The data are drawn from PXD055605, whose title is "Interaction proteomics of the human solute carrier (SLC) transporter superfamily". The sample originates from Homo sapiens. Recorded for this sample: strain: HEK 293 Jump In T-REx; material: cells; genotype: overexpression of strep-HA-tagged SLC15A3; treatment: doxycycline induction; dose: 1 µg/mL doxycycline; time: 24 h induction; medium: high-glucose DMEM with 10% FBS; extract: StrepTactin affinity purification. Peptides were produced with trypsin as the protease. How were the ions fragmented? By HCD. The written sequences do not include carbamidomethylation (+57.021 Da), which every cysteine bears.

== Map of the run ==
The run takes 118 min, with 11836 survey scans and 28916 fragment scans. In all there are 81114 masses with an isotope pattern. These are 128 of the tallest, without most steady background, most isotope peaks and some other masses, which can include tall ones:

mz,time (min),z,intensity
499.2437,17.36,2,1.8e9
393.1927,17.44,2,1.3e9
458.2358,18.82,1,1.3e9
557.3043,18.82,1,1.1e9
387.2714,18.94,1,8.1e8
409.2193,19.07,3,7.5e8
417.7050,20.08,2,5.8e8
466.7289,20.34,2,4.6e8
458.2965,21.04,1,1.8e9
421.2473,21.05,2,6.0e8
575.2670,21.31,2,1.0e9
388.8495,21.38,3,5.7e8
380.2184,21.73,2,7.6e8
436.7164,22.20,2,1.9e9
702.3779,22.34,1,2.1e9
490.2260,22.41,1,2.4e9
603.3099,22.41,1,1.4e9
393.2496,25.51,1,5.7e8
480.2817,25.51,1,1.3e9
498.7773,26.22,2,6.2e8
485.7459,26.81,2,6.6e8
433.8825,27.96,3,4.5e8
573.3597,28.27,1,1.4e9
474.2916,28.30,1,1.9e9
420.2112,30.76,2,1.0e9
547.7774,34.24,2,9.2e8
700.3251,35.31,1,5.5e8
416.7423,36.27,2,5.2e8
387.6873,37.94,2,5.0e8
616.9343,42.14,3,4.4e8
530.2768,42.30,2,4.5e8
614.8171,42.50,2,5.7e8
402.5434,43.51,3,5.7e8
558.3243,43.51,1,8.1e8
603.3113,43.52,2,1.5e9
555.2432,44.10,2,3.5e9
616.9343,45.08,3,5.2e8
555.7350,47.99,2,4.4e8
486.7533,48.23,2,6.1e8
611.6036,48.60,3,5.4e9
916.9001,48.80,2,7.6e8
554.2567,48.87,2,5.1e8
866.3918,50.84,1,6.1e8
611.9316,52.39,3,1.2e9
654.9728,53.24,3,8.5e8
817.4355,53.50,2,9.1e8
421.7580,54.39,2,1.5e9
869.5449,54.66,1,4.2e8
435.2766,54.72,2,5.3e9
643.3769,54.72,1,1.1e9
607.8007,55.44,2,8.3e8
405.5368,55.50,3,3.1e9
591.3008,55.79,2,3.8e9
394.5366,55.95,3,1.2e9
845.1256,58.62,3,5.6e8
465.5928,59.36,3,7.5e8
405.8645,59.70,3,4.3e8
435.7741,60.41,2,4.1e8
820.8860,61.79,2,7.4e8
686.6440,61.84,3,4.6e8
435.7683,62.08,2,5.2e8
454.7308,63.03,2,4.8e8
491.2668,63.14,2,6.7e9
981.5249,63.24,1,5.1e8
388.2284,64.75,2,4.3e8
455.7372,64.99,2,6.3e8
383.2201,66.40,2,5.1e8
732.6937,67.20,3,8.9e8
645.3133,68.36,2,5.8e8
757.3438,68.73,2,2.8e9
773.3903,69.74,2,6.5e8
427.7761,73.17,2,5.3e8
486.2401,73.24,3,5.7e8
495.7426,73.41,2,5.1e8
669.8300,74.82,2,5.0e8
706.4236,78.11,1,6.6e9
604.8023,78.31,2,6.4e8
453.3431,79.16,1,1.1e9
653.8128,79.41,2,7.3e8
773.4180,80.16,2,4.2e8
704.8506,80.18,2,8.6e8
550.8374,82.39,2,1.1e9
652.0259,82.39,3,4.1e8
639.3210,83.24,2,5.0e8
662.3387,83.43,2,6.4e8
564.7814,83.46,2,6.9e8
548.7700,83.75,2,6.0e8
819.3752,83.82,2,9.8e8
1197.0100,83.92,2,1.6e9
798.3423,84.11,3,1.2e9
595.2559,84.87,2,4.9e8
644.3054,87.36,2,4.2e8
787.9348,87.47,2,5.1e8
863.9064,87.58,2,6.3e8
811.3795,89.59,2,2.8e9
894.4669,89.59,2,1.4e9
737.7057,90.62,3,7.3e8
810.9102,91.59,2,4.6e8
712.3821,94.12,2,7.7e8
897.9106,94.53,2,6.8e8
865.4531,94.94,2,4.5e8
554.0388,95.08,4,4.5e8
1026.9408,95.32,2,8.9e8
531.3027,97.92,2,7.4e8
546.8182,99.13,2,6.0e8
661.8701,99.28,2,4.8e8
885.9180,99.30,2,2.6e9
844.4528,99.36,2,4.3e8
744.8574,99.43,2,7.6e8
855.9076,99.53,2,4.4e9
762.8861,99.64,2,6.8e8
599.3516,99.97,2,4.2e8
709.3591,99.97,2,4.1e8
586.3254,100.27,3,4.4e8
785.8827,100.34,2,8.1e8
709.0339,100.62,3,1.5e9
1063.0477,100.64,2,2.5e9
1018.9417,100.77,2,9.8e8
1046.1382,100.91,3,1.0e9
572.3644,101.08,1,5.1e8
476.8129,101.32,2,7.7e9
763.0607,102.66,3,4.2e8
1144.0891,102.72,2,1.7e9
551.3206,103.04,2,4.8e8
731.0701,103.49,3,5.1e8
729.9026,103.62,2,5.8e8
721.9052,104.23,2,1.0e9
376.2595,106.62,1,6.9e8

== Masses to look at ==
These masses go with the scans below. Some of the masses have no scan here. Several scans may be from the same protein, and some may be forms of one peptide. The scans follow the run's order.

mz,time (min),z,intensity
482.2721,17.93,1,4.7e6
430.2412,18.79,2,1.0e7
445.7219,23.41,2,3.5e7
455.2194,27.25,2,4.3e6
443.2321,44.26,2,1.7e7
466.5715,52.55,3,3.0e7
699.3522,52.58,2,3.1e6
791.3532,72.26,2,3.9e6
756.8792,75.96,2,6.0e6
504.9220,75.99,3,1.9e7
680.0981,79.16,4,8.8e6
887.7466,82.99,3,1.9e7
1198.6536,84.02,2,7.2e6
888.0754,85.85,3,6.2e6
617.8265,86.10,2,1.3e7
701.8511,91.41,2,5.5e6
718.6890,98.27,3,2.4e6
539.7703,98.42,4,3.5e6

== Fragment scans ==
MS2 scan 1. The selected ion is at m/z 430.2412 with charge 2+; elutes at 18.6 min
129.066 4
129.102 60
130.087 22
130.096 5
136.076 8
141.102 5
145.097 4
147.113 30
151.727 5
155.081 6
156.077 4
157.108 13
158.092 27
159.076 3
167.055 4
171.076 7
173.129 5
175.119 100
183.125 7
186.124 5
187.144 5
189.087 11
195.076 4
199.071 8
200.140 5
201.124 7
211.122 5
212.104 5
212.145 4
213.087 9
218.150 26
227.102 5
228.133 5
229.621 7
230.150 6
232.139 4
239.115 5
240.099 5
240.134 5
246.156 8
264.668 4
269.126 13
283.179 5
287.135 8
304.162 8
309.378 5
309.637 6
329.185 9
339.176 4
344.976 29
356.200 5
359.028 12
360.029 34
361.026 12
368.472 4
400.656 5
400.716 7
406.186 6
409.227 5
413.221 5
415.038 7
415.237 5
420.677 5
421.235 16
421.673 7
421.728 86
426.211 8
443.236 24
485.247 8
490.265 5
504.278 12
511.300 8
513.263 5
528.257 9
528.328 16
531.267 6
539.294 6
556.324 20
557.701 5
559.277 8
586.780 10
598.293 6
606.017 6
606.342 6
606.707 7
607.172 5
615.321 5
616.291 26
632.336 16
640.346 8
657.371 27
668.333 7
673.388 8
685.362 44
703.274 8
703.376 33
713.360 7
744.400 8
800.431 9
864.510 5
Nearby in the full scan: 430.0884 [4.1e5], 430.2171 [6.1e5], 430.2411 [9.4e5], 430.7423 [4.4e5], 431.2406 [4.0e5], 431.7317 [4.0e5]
Proposed peptide: RAQSIER (prob. 99%)
From: Etoposide-induced protein 2.4 homolog (EI24, O14681)
Assignments: 157.108 (y1-H2O+), 158.092 (y1-NH3+), 175.119 (y1+), 211.122 (b2-NH3+), 287.135 (y2-NH3+), 304.162 (y2+), 339.176 (b3-NH3+), 356.200 (b3+), 421.235 (prec-H2O++), 421.728 (prec-NH3++), 426.211 (b4-NH3+), 443.236 (b4+), 504.278 (y4+), 528.328 (a5+), 539.294 (b5-NH3+), 556.324 (b5+), 632.336 (y5+), 657.371 (a6+), 668.333 (b6-NH3+), 685.362 (b6+), 703.376 (y6+)

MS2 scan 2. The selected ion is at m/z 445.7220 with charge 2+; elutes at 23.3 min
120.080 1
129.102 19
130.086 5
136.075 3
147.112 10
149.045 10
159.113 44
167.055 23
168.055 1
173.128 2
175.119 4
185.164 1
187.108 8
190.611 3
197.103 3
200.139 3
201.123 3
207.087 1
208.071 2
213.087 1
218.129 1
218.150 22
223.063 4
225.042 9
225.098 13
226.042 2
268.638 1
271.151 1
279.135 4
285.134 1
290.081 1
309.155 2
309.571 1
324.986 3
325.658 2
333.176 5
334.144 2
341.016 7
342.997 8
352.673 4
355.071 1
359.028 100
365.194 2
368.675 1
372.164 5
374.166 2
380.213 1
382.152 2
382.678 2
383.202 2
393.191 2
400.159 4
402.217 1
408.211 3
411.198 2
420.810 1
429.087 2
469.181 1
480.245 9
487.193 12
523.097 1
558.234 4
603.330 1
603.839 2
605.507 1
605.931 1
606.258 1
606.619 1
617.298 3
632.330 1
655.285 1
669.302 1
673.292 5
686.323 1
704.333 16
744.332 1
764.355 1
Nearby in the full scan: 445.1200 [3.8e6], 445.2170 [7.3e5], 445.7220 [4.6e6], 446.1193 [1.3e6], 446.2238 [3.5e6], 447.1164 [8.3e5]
Proposed peptide: SVSHFDAK (prob. 99%)
From: GPI-N-acetylgalactosamine transferase PGAP4 (PGAP4, Q9BRR3)
Assignments: 120.080 (imm(F)), 129.102 (y1-H2O+), 130.086 (y1-NH3+), 147.112 (y1+), 159.113 (a2+), 187.108 (b2+), 200.139 (y2-H2O+), 201.123 (y2-NH3+), 218.150 (y2+), 309.155 (y5++), 333.176 (y3+), 352.673 (y6++), 372.164 (int(SHF)), 383.202 (a4+), 393.191 (b4-H2O+), 400.159 (int(HFD)), 411.198 (b4+), 480.245 (y4+), 487.193 (int(SHFD)), 617.298 (y5+), 655.285 (b6-H2O+), 673.292 (b6+), 686.323 (y6-H2O+), 704.333 (y6+), 744.332 (b7+)

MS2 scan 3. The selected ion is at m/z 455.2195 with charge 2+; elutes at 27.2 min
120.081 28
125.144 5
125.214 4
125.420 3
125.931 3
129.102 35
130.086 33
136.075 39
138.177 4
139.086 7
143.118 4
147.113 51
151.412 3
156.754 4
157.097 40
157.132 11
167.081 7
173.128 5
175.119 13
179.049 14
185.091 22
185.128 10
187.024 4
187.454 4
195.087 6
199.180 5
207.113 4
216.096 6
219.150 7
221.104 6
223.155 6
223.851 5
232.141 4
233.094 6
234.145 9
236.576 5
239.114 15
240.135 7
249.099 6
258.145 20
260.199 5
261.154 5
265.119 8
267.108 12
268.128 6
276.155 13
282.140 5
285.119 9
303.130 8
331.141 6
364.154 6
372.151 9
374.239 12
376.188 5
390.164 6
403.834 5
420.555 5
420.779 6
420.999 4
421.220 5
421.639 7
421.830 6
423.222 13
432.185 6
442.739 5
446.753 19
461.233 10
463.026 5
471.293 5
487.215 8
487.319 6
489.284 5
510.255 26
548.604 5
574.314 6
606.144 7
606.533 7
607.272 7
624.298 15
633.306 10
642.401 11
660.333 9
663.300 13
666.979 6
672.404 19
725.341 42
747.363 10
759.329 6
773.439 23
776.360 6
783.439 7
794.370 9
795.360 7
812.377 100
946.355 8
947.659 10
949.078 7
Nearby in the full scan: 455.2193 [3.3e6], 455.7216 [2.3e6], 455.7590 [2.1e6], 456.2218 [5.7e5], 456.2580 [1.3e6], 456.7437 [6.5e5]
Proposed peptide: PSTNSFEK (prob. 99%)
From: GPI-N-acetylgalactosamine transferase PGAP4 (PGAP4, Q9BRR3)
Assignments: 120.081 (imm(F)), 129.102 (y1-H2O+), 130.086 (y1-NH3+), 147.113 (y1+), 157.097 (a2+), 167.081 (b2-H2O+), 185.091 (b2+), 216.096 (int(TN)), 258.145 (a3+), 268.128 (b3-H2O+), 276.155 (y2+), 285.119 (int(STN-H2O)), 303.130 (int(STN)), 390.164 (int(STNS)), 423.222 (y3+), 487.215 (b5+), 510.255 (y4+), 607.272 (y5-NH3+), 624.298 (y5+), 725.341 (y6+), 794.370 (y7-H2O+), 812.377 (y7+)

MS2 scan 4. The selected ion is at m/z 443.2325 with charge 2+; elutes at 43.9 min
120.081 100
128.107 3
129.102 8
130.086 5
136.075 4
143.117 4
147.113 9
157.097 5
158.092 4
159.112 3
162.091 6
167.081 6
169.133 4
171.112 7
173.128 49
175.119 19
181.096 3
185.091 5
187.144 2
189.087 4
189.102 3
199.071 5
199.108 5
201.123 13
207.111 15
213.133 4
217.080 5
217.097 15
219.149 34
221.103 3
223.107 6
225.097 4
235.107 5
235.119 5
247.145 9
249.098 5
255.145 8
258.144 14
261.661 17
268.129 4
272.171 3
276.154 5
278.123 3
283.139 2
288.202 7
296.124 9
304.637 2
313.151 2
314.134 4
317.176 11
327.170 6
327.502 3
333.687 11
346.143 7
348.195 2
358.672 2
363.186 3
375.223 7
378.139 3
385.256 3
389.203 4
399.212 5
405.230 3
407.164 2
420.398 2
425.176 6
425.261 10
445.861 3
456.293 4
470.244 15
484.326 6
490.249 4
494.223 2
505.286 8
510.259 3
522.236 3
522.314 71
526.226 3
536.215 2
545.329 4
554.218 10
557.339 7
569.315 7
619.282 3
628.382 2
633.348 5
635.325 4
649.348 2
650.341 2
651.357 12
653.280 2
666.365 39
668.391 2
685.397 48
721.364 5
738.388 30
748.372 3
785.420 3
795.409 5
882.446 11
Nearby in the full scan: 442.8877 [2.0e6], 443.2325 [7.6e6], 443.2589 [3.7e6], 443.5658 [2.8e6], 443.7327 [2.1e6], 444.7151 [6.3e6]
Proposed peptide: FSEPHLR (prob. 99%)
From: GPI-N-acetylgalactosamine transferase PGAP4 (PGAP4, Q9BRR3)
Assignments: 120.081 (imm(F)), 158.092 (y1-NH3+), 175.119 (y1+), 207.111 (a2+), 217.097 (b2-H2O+), 235.107 (b2+), 261.661 (y4++), 288.202 (y2+), 296.124 (int(SEP-H2O)), 314.134 (int(SEP)), 317.176 (y5-H2O++), 346.143 (b3-H2O+), 425.261 (y3+), 505.286 (y4-NH3+), 522.314 (y4+), 633.348 (y5-H2O+), 651.357 (y5+), 721.364 (y6-NH3+), 738.388 (y6+)
Further peaks fit a co-eluting peptide: FVTPSEPVAHSR [z=3] - 247.145 (b2+), 399.212 (y3+), 470.244 (y4+), 569.315 (y5+), 666.365 (y6+), 795.409 (y7+), 882.446 (y8+)

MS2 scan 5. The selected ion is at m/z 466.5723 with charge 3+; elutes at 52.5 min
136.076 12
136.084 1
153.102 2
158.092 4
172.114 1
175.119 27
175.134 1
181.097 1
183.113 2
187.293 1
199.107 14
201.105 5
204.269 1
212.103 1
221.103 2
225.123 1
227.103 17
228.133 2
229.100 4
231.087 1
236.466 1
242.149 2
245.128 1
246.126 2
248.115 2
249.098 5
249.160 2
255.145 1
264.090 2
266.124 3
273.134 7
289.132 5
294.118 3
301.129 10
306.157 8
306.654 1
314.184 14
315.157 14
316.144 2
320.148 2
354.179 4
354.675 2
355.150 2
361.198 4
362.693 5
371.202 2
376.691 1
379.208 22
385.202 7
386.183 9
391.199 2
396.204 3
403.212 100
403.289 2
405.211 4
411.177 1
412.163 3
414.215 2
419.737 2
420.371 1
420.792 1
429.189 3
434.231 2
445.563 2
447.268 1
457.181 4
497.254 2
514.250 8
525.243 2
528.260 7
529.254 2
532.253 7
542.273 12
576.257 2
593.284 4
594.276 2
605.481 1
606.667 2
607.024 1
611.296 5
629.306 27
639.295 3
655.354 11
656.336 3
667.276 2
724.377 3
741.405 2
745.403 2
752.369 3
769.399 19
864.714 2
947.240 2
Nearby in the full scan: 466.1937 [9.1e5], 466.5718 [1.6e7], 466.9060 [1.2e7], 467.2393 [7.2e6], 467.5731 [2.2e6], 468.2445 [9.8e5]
Proposed peptide: LQHYINPEPMR (prob. 99%)
From: GPI-N-acetylgalactosamine transferase PGAP4 (PGAP4, Q9BRR3)
Assignments: 136.076 (imm(Y)), 158.092 (y1-NH3+), 175.119 (y1+), 199.107 (int(PE-CO)), 201.105 (int(PM-CO)), 212.103 (int(NP)), 225.123 (b2-NH3+), 227.103 (int(PE)), 228.133 (int(IN)), 229.100 (int(PM)), 242.149 (b2+), 266.124 (int(QH)), 273.134 (int(HY-CO)), 289.132 (y2-NH3+), 301.129 (int(HY)), 306.157 (y2+), 315.157 (y5++), 361.198 (b3-H2O+), 376.691 (b6-NH3++), 379.208 (b3+), 385.202 (b6++), 386.183 (y3-NH3+), 391.199 (int(YIN)), 403.212 (y3+), 414.215 (int(HYI)), 429.189 (int(QHY)), 525.243 (b4-NH3+), 532.253 (y4+), 542.273 (b4+), 611.296 (y5-H2O+), 629.306 (y5+), 655.354 (b5+), 741.405 (a6+), 752.369 (b6-NH3+), 769.399 (b6+)

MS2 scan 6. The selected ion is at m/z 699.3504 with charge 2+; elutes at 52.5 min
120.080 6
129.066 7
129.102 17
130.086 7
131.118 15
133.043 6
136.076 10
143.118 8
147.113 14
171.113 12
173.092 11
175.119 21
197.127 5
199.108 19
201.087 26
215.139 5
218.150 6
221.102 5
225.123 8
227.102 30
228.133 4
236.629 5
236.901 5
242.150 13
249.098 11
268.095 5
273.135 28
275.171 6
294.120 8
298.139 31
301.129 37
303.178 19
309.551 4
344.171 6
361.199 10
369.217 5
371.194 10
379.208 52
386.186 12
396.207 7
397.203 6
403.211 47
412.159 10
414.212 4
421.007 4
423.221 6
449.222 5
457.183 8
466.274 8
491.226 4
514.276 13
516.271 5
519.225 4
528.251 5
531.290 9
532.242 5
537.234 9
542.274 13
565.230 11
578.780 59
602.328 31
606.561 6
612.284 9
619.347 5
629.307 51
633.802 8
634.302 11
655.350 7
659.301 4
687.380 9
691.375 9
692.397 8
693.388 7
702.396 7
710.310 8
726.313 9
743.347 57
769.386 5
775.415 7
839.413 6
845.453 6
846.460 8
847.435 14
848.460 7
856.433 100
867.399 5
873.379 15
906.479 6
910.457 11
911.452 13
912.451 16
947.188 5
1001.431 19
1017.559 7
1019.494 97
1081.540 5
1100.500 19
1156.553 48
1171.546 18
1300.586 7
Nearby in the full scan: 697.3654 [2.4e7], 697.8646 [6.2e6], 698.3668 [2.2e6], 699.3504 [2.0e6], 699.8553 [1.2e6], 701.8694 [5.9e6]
The same neutral mass as scan 5, in a different charge state and at about the same time. Shared peaks include scan 5's b2+, b3+, b4+, b5+, y1+, y3+ and y5+.
Proposed peptide: LQHYINPEPMR (prob. 99%)
From: GPI-N-acetylgalactosamine transferase PGAP4 (PGAP4, Q9BRR3)
Assignments: 136.076 (imm(Y)), 175.119 (y1+), 199.108 (int(PE-CO)), 225.123 (b2-NH3+), 227.102 (int(PE)), 228.133 (int(IN)), 242.150 (b2+), 273.135 (int(HY-CO)), 301.129 (int(HY)), 361.199 (b3-H2O+), 379.208 (b3+), 386.186 (y3-NH3+), 403.211 (y3+), 414.212 (int(HYI)), 514.276 (a4+), 542.274 (b4+), 578.780 (y9++), 612.284 (y5-NH3+), 629.307 (y5+), 633.802 (y10-H2O++), 634.302 (y10-NH3++), 655.350 (b5+), 743.347 (y6+), 839.413 (y7-NH3+), 856.433 (y7+), 1019.494 (y8+), 1156.553 (y9+)

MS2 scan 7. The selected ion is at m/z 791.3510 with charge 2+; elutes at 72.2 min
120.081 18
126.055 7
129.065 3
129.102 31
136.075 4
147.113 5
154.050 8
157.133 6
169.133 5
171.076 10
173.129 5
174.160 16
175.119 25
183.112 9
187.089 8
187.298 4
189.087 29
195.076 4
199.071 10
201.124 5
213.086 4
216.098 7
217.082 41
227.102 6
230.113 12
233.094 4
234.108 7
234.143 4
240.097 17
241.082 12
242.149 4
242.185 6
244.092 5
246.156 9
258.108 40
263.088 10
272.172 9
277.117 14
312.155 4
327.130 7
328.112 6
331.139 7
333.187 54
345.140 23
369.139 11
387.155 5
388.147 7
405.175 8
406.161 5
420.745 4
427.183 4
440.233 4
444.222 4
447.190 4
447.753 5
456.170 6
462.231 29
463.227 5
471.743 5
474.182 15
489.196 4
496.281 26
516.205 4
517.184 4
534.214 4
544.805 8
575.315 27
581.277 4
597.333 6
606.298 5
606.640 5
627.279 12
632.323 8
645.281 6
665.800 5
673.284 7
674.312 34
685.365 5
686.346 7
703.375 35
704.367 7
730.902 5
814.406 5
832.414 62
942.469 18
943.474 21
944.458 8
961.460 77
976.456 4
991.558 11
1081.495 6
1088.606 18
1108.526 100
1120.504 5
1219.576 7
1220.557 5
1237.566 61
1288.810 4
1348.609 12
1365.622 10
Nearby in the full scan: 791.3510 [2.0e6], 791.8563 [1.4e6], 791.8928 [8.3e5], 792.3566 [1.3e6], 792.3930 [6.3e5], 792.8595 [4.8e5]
Proposed peptide: SEQEFQ[+0.9840]EQLESAR (prob. 99%)
From: Methylcrotonoyl-CoA carboxylase subunit alpha, mitochondrial (MCCC1, Q96RQ3)
Assignments: 120.081 (imm(F)), 175.119 (y1+), 189.087 (a2+), 199.071 (b2-H2O+), 217.082 (b2+), 230.113 (int(EQ-CO)), 240.097 (int(EQ-H2O)), 242.149 (int(QL)), 246.156 (y2+), 258.108 (int(EQ)), 277.117 (int(EF)), 327.130 (b3-H2O+), 328.112 (b3-NH3+), 333.187 (y3+), 345.140 (b3+), 388.147 (int(EFQ[+0.9840]-H2O)), 405.175 (int(QEF)), 406.161 (int(EFQ[+0.9840])), 444.222 (y4-H2O+), 456.170 (b4-H2O+), 462.231 (y4+), 474.182 (b4+), 575.315 (y5+), 674.312 (y11-H2O++), 685.365 (y6-H2O+), 686.346 (y6-NH3+), 703.375 (y6+), 814.406 (y7-H2O+), 832.414 (y7+), 961.460 (y8+), 1108.526 (y9+), 1237.566 (y10+), 1348.609 (y11-NH3+), 1365.622 (y11+)

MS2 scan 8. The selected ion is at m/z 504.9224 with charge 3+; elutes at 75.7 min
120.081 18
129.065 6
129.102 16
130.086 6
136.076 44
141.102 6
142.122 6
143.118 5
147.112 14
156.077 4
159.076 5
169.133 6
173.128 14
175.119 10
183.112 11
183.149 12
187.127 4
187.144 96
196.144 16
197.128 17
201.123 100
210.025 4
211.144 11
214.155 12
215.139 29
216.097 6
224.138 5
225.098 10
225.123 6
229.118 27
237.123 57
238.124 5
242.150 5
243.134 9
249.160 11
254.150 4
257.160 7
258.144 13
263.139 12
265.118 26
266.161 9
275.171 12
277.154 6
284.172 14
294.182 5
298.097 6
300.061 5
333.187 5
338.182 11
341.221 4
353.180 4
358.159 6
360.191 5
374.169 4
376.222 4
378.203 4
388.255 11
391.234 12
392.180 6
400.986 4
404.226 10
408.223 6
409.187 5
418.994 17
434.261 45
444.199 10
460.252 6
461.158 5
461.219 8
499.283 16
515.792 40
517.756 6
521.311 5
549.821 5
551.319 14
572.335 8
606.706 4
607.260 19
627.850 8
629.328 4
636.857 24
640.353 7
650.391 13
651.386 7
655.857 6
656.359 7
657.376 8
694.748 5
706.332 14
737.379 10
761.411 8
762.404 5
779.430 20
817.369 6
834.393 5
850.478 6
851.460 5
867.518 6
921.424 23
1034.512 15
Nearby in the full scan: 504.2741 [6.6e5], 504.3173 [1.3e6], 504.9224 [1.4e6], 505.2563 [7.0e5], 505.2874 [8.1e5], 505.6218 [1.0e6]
Proposed peptide: TLTYLSQVYCHK (prob. 98%)
From: GPI-N-acetylgalactosamine transferase PGAP4 (PGAP4, Q9BRR3)
Assignments: 129.102 (y1-H2O+), 130.086 (y1-NH3+), 136.076 (imm(Y)), 147.112 (y1+), 187.144 (a2+), 197.128 (b2-H2O+), 215.139 (b2+), 266.161 (y2-H2O+), 284.172 (y2+), 360.191 (int(LTY-H2O)), 378.203 (int(LTY)), 409.187 (y6-NH3++), 444.199 (y3+), 461.158 (int(YCH)), 461.219 (y7++), 517.756 (y8++), 607.260 (y4+), 706.332 (y5+), 817.369 (y6-NH3+), 834.393 (y6+), 921.424 (y7+), 1034.512 (y8+)

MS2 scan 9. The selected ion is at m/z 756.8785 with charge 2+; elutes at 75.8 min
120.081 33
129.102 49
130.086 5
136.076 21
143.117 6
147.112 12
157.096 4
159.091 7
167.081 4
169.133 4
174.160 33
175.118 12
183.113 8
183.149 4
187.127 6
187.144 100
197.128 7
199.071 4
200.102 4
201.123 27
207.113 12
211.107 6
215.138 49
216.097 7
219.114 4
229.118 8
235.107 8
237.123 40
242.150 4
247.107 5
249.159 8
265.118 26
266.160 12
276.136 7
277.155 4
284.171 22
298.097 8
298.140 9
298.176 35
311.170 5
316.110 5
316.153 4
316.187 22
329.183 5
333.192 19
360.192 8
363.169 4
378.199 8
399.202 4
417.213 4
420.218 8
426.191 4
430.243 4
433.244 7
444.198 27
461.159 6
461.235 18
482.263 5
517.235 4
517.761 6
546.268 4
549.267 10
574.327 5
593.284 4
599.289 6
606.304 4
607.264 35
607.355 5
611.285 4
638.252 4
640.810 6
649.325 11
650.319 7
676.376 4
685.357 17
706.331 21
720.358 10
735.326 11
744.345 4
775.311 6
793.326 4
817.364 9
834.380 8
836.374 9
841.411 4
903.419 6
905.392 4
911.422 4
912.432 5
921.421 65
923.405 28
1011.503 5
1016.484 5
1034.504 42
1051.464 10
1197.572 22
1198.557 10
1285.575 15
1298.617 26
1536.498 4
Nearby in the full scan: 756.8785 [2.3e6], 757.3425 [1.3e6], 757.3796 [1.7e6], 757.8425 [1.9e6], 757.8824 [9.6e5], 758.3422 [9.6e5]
Same neutral mass as scan 8, in a different charge state and at about the same time. Recurring here: that scan's y1+, y2+, y3+, y4+, y5+, y7+, y8+ and y8++.
Proposed peptide: TLTYLSQVYCHK (prob. 99%)
From: GPI-N-acetylgalactosamine transferase PGAP4 (PGAP4, Q9BRR3)
Assignments: 129.102 (y1-H2O+), 130.086 (y1-NH3+), 136.076 (imm(Y)), 147.112 (y1+), 183.113 (int(LS-H2O)), 187.144 (a2+), 197.128 (b2-H2O+), 201.123 (int(LS)), 215.138 (b2+), 216.097 (int(SQ)), 237.123 (int(TY-CO)), 247.107 (int(TY-H2O)), 249.159 (int(YL-CO)), 265.118 (int(TY)), 266.160 (y2-H2O+), 277.155 (int(YL)), 284.171 (y2+), 298.097 (int(CH)), 298.176 (b3-H2O+), 311.170 (int(LSQ-H2O)), 316.187 (b3+), 329.183 (int(LSQ)), 360.192 (int(LTY-H2O)), 378.199 (int(LTY)), 426.191 (y3-H2O+), 444.198 (y3+), 461.159 (int(YCH)), 461.235 (b4-H2O+), 517.761 (y8++), 574.327 (b5-H2O+), 599.289 (y9++), 607.264 (y4+), 640.810 (y10-H2O++), 706.331 (y5+), 817.364 (y6-NH3+), 903.419 (y7-H2O+), 921.421 (y7+), 1034.504 (y8+), 1197.572 (y9+), 1298.617 (y10+)

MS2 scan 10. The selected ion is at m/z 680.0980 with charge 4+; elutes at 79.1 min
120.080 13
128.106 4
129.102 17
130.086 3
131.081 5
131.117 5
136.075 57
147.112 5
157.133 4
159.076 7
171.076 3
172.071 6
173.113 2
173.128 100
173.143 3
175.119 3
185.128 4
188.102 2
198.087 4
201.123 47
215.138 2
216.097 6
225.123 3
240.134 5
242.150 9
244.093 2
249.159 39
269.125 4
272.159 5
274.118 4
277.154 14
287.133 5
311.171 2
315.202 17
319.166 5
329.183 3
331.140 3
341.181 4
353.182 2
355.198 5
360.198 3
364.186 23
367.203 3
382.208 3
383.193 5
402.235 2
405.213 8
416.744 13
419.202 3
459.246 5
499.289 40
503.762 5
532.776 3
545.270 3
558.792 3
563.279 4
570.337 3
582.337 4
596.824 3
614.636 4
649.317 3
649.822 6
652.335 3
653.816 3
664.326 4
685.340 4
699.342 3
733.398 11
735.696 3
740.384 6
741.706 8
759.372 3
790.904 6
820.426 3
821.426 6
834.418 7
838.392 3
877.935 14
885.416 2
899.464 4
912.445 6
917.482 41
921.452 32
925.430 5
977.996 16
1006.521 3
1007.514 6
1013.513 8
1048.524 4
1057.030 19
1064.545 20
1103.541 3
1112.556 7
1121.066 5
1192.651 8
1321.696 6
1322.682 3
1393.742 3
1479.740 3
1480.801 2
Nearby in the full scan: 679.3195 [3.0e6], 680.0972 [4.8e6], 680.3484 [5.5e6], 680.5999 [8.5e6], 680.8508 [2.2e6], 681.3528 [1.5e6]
Proposed peptide: TVYLQSALSSSTSAEKFPSPHPSPAK (prob. 99%)
From: Etoposide-induced protein 2.4 homolog (EI24, O14681)
Assignments: 120.080 (imm(F)), 129.102 (y1-H2O+), 130.086 (y1-NH3+), 131.081 (int(SA-CO)), 136.075 (imm(Y)), 147.112 (y1+), 157.133 (int(AL-CO)), 159.076 (int(SA)), 173.128 (a2+), 185.128 (int(AL)), 188.102 (int(QS-CO)), 198.087 (int(QS-H2O)), 201.123 (b2+), 216.097 (int(QS)), 242.150 (int(LQ)), 249.159 (int(YL-CO)), 269.125 (int(QSA-H2O)), 272.159 (int(SAL)), 277.154 (int(YL)), 287.133 (int(QSA)), 311.171 (int(LQS-H2O)), 315.202 (y3+), 329.183 (int(LQS)), 353.182 (int(PSPA)), 364.186 (b3+), 367.203 (y7++), 402.235 (y4+), 405.213 (int(YLQ)), 419.202 (int(PSPH)), 459.246 (y9++), 499.289 (y5+), 532.776 (y10++), 596.824 (y11++), 614.636 (y18+++), 652.335 (y19+++), 733.398 (y7+), 740.384 (y14++), 790.904 (y15++), 820.426 (y8+), 834.418 (y16++), 877.935 (y17++), 899.464 (y9-H2O+), 912.445 (y18-H2O++), 917.482 (y9+), 921.452 (y18++), 977.996 (y19++), 1013.513 (y20++), 1048.524 (y21-NH3++), 1057.030 (y21++), 1064.545 (y10+), 1112.556 (y22-NH3++), 1121.066 (y22++), 1192.651 (y11+), 1321.696 (y12+), 1479.740 (y14+)

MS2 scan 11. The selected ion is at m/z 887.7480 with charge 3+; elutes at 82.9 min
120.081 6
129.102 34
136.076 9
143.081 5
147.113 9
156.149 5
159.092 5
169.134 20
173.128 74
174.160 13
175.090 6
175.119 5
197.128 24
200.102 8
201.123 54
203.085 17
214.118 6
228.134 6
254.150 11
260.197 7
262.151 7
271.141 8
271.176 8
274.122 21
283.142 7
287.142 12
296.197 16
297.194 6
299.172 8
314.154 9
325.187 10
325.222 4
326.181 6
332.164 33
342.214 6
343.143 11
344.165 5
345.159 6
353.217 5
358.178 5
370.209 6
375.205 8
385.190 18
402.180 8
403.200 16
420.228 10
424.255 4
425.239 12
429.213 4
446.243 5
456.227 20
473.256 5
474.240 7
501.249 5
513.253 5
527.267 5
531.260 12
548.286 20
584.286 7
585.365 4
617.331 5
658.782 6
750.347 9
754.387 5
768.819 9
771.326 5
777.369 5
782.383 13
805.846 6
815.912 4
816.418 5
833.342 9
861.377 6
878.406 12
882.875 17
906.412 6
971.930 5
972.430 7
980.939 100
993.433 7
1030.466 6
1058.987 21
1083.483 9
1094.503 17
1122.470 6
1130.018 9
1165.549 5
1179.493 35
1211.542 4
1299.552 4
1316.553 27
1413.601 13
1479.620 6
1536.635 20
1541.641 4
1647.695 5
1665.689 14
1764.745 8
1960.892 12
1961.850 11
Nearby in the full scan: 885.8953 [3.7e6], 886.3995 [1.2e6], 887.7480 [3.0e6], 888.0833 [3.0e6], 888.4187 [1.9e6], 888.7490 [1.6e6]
Proposed peptide: SIMAAAGVPVVEGYHGEDQSDQCLK (prob. 99%)
From: Methylcrotonoyl-CoA carboxylase subunit alpha, mitochondrial (MCCC1, Q96RQ3)
Assignments: 129.102 (y1-H2O+), 136.076 (imm(Y)), 143.081 (int(AA)), 147.113 (y1+), 169.134 (int(VP-CO)), 173.128 (a2+), 175.090 (int(MA-CO)), 197.128 (int(VP)), 200.102 (int(AAG)), 201.123 (b2+), 203.085 (int(MA)), 214.118 (int(AAA)), 228.134 (int(AGV)), 254.150 (int(GVP)), 260.197 (y2+), 271.141 (int(AAAG)), 274.122 (int(CL)), 296.197 (int(VPV)), 299.172 (int(AAGV)), 314.154 (b3-H2O+), 325.187 (int(AGVP)), 332.164 (b3+), 345.159 (int(MAAA)), 353.217 (int(GVPV)), 375.205 (a4+), 385.190 (b4-H2O+), 402.180 (int(QCL)), 403.200 (b4+), 420.228 (y3+), 425.239 (int(PVVE)), 446.243 (a5+), 456.227 (b5-H2O+), 474.240 (b5+), 527.267 (b6-H2O+), 531.260 (y4-NH3+), 548.286 (y4+), 584.286 (b7-H2O+), 658.782 (y11++), 750.347 (y6+), 768.819 (y13++), 833.342 (y14++), 861.377 (y7-NH3+), 878.406 (y7+), 882.875 (y15++), 971.930 (y17-H2O++), 972.430 (y17-NH3++), 980.939 (y17++), 993.433 (y8+), 1030.466 (y18++), 1058.987 (y19++), 1094.503 (y20++), 1122.470 (y9+), 1130.018 (y21++), 1165.549 (y22++), 1179.493 (y10+), 1316.553 (y11+), 1479.620 (y12+), 1536.635 (y13+), 1647.695 (y14-H2O+), 1665.689 (y14+), 1764.745 (y15+), 1960.892 (y17+)

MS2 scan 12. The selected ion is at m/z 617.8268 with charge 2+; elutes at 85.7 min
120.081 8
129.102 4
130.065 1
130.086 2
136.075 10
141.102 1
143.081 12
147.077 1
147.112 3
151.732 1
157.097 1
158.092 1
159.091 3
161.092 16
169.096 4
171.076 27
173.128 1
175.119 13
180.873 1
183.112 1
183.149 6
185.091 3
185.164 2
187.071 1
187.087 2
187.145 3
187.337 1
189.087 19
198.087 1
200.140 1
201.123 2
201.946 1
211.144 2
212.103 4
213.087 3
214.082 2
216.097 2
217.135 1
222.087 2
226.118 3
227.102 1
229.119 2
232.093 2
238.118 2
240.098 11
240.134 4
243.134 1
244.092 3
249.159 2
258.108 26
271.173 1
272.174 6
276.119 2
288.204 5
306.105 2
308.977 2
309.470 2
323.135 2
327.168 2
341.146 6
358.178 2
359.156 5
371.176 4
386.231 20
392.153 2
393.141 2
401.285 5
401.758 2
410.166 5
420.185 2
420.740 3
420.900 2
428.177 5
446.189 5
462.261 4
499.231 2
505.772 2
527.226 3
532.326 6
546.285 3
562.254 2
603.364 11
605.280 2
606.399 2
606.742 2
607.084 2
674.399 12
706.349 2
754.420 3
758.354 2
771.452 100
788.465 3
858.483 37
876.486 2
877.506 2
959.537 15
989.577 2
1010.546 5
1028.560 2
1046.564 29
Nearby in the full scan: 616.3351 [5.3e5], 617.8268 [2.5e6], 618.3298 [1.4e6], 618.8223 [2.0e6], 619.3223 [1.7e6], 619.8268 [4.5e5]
Proposed peptide: STSTSPAAMLLR (prob. 99%)
From: GPI-N-acetylgalactosamine transferase PGAP4 (PGAP4, Q9BRR3)
Assignments: 141.102 (int(PA-CO)), 143.081 (int(AA)), 157.097 (int(SP-CO)), 158.092 (y1-NH3+), 161.092 (a2+), 169.096 (int(PA)), 171.076 (b2-H2O+), 175.119 (y1+), 185.091 (int(SP)), 189.087 (b2+), 240.134 (int(PAA)), 258.108 (b3-H2O+), 271.173 (y2-NH3+), 276.119 (b3+), 288.204 (y2+), 327.168 (int(SPAA)), 359.156 (b4-H2O+), 371.176 (int(PAAM)), 386.231 (y7++), 401.285 (y3+), 420.740 (y8-H2O++), 446.189 (b5-H2O+), 532.326 (y4+), 603.364 (y5+), 674.399 (y6+), 754.420 (y7-NH3+), 771.452 (y7+), 858.483 (y8+), 959.537 (y9+), 1028.560 (y10-H2O+), 1046.564 (y10+)

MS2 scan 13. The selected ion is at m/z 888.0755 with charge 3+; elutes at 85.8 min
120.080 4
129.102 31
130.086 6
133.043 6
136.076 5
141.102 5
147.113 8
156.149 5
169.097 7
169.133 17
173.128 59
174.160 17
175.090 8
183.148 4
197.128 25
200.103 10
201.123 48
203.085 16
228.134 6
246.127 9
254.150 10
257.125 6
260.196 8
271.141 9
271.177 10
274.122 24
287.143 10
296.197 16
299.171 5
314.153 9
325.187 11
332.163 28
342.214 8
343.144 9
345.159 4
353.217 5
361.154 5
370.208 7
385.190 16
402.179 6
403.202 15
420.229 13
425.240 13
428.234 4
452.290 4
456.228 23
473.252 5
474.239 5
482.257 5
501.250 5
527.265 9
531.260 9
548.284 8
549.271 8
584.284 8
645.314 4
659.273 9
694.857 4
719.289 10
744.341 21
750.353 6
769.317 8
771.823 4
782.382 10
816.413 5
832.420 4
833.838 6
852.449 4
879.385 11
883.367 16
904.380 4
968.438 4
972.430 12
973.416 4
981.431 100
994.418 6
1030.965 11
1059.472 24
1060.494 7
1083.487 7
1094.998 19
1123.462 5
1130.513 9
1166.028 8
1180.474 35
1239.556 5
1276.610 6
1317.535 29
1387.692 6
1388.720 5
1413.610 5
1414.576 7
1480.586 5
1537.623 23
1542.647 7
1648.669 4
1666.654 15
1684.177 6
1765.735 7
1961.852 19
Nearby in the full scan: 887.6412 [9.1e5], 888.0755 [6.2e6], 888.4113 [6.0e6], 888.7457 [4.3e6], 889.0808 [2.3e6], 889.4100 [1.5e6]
Compared with scan 11, this peptide measures about 0.98 Da heavier. Recurring here: scan 11's b3+, b4+, b5+, y1+, y2+, y3+, y4+ and y6+. Shifted by that mass: scan 11's y7+ to 879.385, y8+ to 994.418, y9+ to 1123.462, y10+ to 1180.474, y11+ to 1317.535.
Proposed peptide: SIMAAAGVPVVEGYHGEDQ[+0.9840]SDQCLK (prob. 85%) / SIMAAAGVPVVEGYHGEDQSDQ[+0.9840]CLK (prob. 15%)
Localization is not certain.
From: Methylcrotonoyl-CoA carboxylase subunit alpha, mitochondrial (MCCC1, Q96RQ3)
Assignments (best match): 129.102 (y1-H2O+), 130.086 (y1-NH3+), 133.043 (imm(C(cam))), 136.076 (imm(Y)), 147.113 (y1+), 169.133 (int(VP-CO)), 173.128 (a2+), 175.090 (int(MA-CO)), 197.128 (int(VP)), 200.103 (int(AAG)), 201.123 (b2+), 203.085 (int(MA)), 228.134 (int(AGV)), 246.127 (int(CL-CO)), 254.150 (int(GVP)), 260.196 (y2+), 271.141 (int(AAAG)), 274.122 (int(CL)), 296.197 (int(VPV)), 299.171 (int(AAGV)), 314.153 (b3-H2O+), 325.187 (int(AGVP)), 332.163 (b3+), 345.159 (int(MAAA)), 353.217 (int(GVPV)), 385.190 (b4-H2O+), 402.179 (int(QCL)), 403.202 (b4+), 420.229 (y3+), 425.240 (int(PVVE)), 456.228 (b5-H2O+), 474.239 (b5+), 482.257 (int(PVVEG)), 527.265 (b6-H2O+), 531.260 (y4-NH3+), 548.284 (y4+), 584.284 (b7-H2O+), 659.273 (y11++), 750.353 (y6+), 769.317 (y13++), 833.838 (y14++), 879.385 (y7+), 883.367 (y15++), 972.430 (y17-H2O++), 981.431 (y17++), 994.418 (y8+), 1030.965 (y18++), 1059.472 (y19++), 1094.998 (y20++), 1123.462 (y9+), 1130.513 (y21++), 1166.028 (y22++), 1180.474 (y10+), 1317.535 (y11+), 1480.586 (y12+), 1537.623 (y13+), 1648.669 (y14-H2O+), 1666.654 (y14+), 1765.735 (y15+), 1961.852 (y17+)

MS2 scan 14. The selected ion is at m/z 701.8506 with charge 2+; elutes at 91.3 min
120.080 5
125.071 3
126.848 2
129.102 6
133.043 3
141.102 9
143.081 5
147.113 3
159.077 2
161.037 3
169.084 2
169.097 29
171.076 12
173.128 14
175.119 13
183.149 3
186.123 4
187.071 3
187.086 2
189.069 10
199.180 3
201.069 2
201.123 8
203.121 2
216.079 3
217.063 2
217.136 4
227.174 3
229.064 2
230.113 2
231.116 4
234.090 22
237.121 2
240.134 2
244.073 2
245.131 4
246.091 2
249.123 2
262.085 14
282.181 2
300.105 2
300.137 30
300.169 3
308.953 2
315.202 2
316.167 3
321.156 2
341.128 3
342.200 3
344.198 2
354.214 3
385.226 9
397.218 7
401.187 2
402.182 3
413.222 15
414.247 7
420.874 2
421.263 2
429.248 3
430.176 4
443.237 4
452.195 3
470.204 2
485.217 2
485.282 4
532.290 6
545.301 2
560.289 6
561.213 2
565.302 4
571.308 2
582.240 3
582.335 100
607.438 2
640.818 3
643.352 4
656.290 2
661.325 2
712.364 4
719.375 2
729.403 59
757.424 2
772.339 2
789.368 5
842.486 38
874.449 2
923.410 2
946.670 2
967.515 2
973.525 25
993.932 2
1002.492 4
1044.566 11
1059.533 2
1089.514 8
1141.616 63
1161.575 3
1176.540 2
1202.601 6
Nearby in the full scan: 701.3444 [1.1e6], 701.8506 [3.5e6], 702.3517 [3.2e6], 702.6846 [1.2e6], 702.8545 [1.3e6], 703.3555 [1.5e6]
Proposed peptide: CTPAMLFPAPAAR (prob. 99%)
From: GPI-N-acetylgalactosamine transferase PGAP4 (PGAP4, Q9BRR3)
Assignments: 120.080 (imm(F)), 133.043 (a1+), 141.102 (int(PA-CO)), 143.081 (int(AA)), 169.097 (int(PA)), 175.119 (y1+), 217.136 (int(ML-CO)), 234.090 (a2+), 240.134 (int(APA)), 244.073 (b2-H2O+), 245.131 (int(ML)), 262.085 (b2+), 300.137 (int(PAM)), 300.169 (y3-NH3+), 316.167 (int(AML)), 341.128 (b3-H2O+), 397.218 (y4-NH3+), 401.187 (int(TPAM)), 402.182 (a4+), 413.222 (int(PAML)), 414.247 (y4+), 429.248 (int(LFPA)), 430.176 (b4+), 485.282 (y5+), 560.289 (int(PAMLF)), 561.213 (b5+), 571.308 (y11++), 582.335 (y6+), 656.290 (b6-H2O+), 729.403 (y7+), 842.486 (y8+), 973.525 (y9+), 1044.566 (y10+), 1141.616 (y11+)

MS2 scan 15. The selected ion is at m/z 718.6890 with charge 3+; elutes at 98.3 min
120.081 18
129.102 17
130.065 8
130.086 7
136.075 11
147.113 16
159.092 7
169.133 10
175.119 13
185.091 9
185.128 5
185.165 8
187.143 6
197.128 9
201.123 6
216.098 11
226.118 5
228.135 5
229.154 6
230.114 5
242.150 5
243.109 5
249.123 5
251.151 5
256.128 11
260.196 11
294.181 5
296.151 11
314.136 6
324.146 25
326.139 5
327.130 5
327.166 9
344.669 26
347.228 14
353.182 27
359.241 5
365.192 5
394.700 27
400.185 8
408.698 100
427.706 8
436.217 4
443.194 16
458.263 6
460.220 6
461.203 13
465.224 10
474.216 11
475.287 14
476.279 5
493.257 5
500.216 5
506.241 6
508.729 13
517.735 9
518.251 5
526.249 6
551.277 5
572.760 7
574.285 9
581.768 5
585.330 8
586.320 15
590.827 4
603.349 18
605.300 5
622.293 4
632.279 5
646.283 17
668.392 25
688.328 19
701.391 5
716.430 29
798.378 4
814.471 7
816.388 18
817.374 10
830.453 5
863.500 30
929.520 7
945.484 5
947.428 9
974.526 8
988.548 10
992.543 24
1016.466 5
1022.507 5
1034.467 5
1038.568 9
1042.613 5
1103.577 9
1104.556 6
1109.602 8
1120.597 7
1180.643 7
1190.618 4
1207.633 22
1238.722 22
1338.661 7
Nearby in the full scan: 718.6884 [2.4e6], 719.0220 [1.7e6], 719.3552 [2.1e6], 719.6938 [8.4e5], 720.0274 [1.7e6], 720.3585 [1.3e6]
Proposed peptide: HWHLNQMSQEFLQQSLK (prob. 99%)
From: GPI-N-acetylgalactosamine transferase PGAP4 (PGAP4, Q9BRR3)
Assignments: 120.081 (imm(F)), 129.102 (y1-H2O+), 130.086 (y1-NH3+), 147.113 (y1+), 159.092 (imm(W)), 201.123 (int(SL)), 216.098 (int(SQ)), 228.135 (int(LN)), 242.150 (int(LQ)), 243.109 (int(NQ)), 251.151 (int(HL)), 260.196 (y2+), 296.151 (a2+), 324.146 (b2+), 344.669 (b5++), 347.228 (y3+), 365.192 (int(HLN)), 400.185 (b6-NH3++), 408.698 (b6++), 443.194 (b3-H2O+), 458.263 (y4-NH3+), 461.203 (b3+), 474.216 (b7++), 475.287 (y4+), 508.729 (b8-H2O++), 517.735 (b8++), 572.760 (b9-H2O++), 574.285 (b4+), 581.768 (b9++), 585.330 (y5-H2O+), 586.320 (y5-NH3+), 603.349 (y5+), 646.283 (b10++), 688.328 (b5+), 716.430 (y6+), 798.378 (b6-H2O+), 816.388 (b6+), 863.500 (y7+), 947.428 (b7+), 974.526 (y8-H2O+), 992.543 (y8+), 1034.467 (b8+), 1103.577 (y9-NH3+), 1120.597 (y9+), 1190.618 (y10-NH3+), 1207.633 (y10+), 1338.661 (y11+)

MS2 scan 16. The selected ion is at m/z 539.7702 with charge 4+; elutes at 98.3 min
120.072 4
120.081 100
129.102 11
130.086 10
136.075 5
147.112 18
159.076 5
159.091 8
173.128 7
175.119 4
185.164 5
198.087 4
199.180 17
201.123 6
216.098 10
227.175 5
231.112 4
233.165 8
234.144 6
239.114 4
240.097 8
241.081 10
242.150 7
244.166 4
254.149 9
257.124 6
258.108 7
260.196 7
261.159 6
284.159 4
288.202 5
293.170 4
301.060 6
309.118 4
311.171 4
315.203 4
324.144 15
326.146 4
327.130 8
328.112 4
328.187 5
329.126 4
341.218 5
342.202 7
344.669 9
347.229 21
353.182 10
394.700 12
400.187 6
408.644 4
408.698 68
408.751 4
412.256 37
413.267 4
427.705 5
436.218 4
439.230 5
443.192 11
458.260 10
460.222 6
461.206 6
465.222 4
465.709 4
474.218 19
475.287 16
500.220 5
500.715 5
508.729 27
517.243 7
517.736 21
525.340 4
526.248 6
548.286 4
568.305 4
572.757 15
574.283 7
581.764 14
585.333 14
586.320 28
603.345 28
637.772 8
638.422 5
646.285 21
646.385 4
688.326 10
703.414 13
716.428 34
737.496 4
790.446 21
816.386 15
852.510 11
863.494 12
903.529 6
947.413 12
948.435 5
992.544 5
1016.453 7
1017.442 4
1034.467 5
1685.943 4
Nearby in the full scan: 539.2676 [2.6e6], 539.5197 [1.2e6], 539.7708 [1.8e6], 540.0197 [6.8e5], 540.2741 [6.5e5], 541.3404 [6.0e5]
Proposed peptide: HWHLNQMSQEFLQQSLK via the M+2 peak (prob. 99%)
From: GPI-N-acetylgalactosamine transferase PGAP4 (PGAP4, Q9BRR3)
Assignments: 120.081 (imm(F)), 129.102 (y1-H2O+), 130.086 (y1-NH3+), 147.112 (y1+), 159.091 (imm(W)), 173.128 (int(SL-CO)), 198.087 (int(SQ-H2O)), 201.123 (int(SL)), 216.098 (int(SQ)), 233.165 (int(FL-CO)), 240.097 (int(QE-H2O)), 242.150 (int(LQ)), 257.124 (int(QQ)), 258.108 (int(QE)), 260.196 (y2+), 261.159 (int(FL)), 293.170 (y5-H2O++), 324.144 (b2+), 344.669 (b5++), 347.229 (y3+), 400.187 (b6-NH3++), 408.698 (b6++), 443.192 (b3-H2O+), 458.260 (y4-NH3+), 461.206 (b3+), 465.709 (b7-NH3++), 474.218 (b7++), 475.287 (y4+), 508.729 (b8-H2O++), 517.736 (b8++), 572.757 (b9-H2O++), 574.283 (b4+), 581.764 (b9++), 585.333 (y5-H2O+), 586.320 (y5-NH3+), 603.345 (y5+), 637.772 (b10-NH3++), 646.285 (b10++), 688.326 (b5+), 716.428 (y6+), 816.386 (b6+), 863.494 (y7+), 992.544 (y8+), 1016.453 (b8-H2O+), 1017.442 (b8-NH3+), 1034.467 (b8+)

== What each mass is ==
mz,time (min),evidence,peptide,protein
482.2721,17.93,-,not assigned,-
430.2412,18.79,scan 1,RAQSIER,EI24
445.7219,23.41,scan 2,SVSHFDAK,PGAP4
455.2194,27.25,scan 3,PSTNSFEK,PGAP4
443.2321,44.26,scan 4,FSEPHLR,PGAP4
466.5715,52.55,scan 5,LQHYINPEPMR,PGAP4
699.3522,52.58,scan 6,LQHYINPEPMR,PGAP4
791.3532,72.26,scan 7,SEQEFQ[+0.9840]EQLESAR,MCCC1
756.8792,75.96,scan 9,TLTYLSQVYCHK,PGAP4
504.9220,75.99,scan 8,TLTYLSQVYCHK,PGAP4
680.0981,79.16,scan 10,TVYLQSALSSSTSAEKFPSPHPSPAK,EI24
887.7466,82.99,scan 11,SIMAAAGVPVVEGYHGEDQSDQCLK,MCCC1
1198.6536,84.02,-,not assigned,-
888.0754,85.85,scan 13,SIMAAAGVPVVEGYHGEDQ[+0.9840]SDQCLK (site uncertain),MCCC1
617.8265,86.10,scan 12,STSTSPAAMLLR,PGAP4
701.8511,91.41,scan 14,CTPAMLFPAPAAR,PGAP4
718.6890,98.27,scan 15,HWHLNQMSQEFLQQSLK,PGAP4
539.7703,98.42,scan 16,HWHLNQMSQEFLQQSLK via the M+2 peak,PGAP4

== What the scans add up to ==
- Scans 1 and 10: 2 peptides of Etoposide-induced protein 2.4 homolog (EI24, O14681). These scans cover residues 53-59 and 308-333 of its 340 residues.
- Scans 2, 3, 4, 5, 6, 8, 9, 12, 14, 15 and 16: 8 peptides of GPI-N-acetylgalactosamine transferase PGAP4 (PGAP4, Q9BRR3). These scans cover residues 2-13, 55-71, 149-156, 179-186, 232-238, 251-261, 333-345 and 347-358 of its 403 residues.
- Scans 7, 11 and 13: 2 peptides of Methylcrotonoyl-CoA carboxylase subunit alpha, mitochondrial (MCCC1, Q96RQ3). These scans cover residues 168-192 and 220-232 of its 725 residues.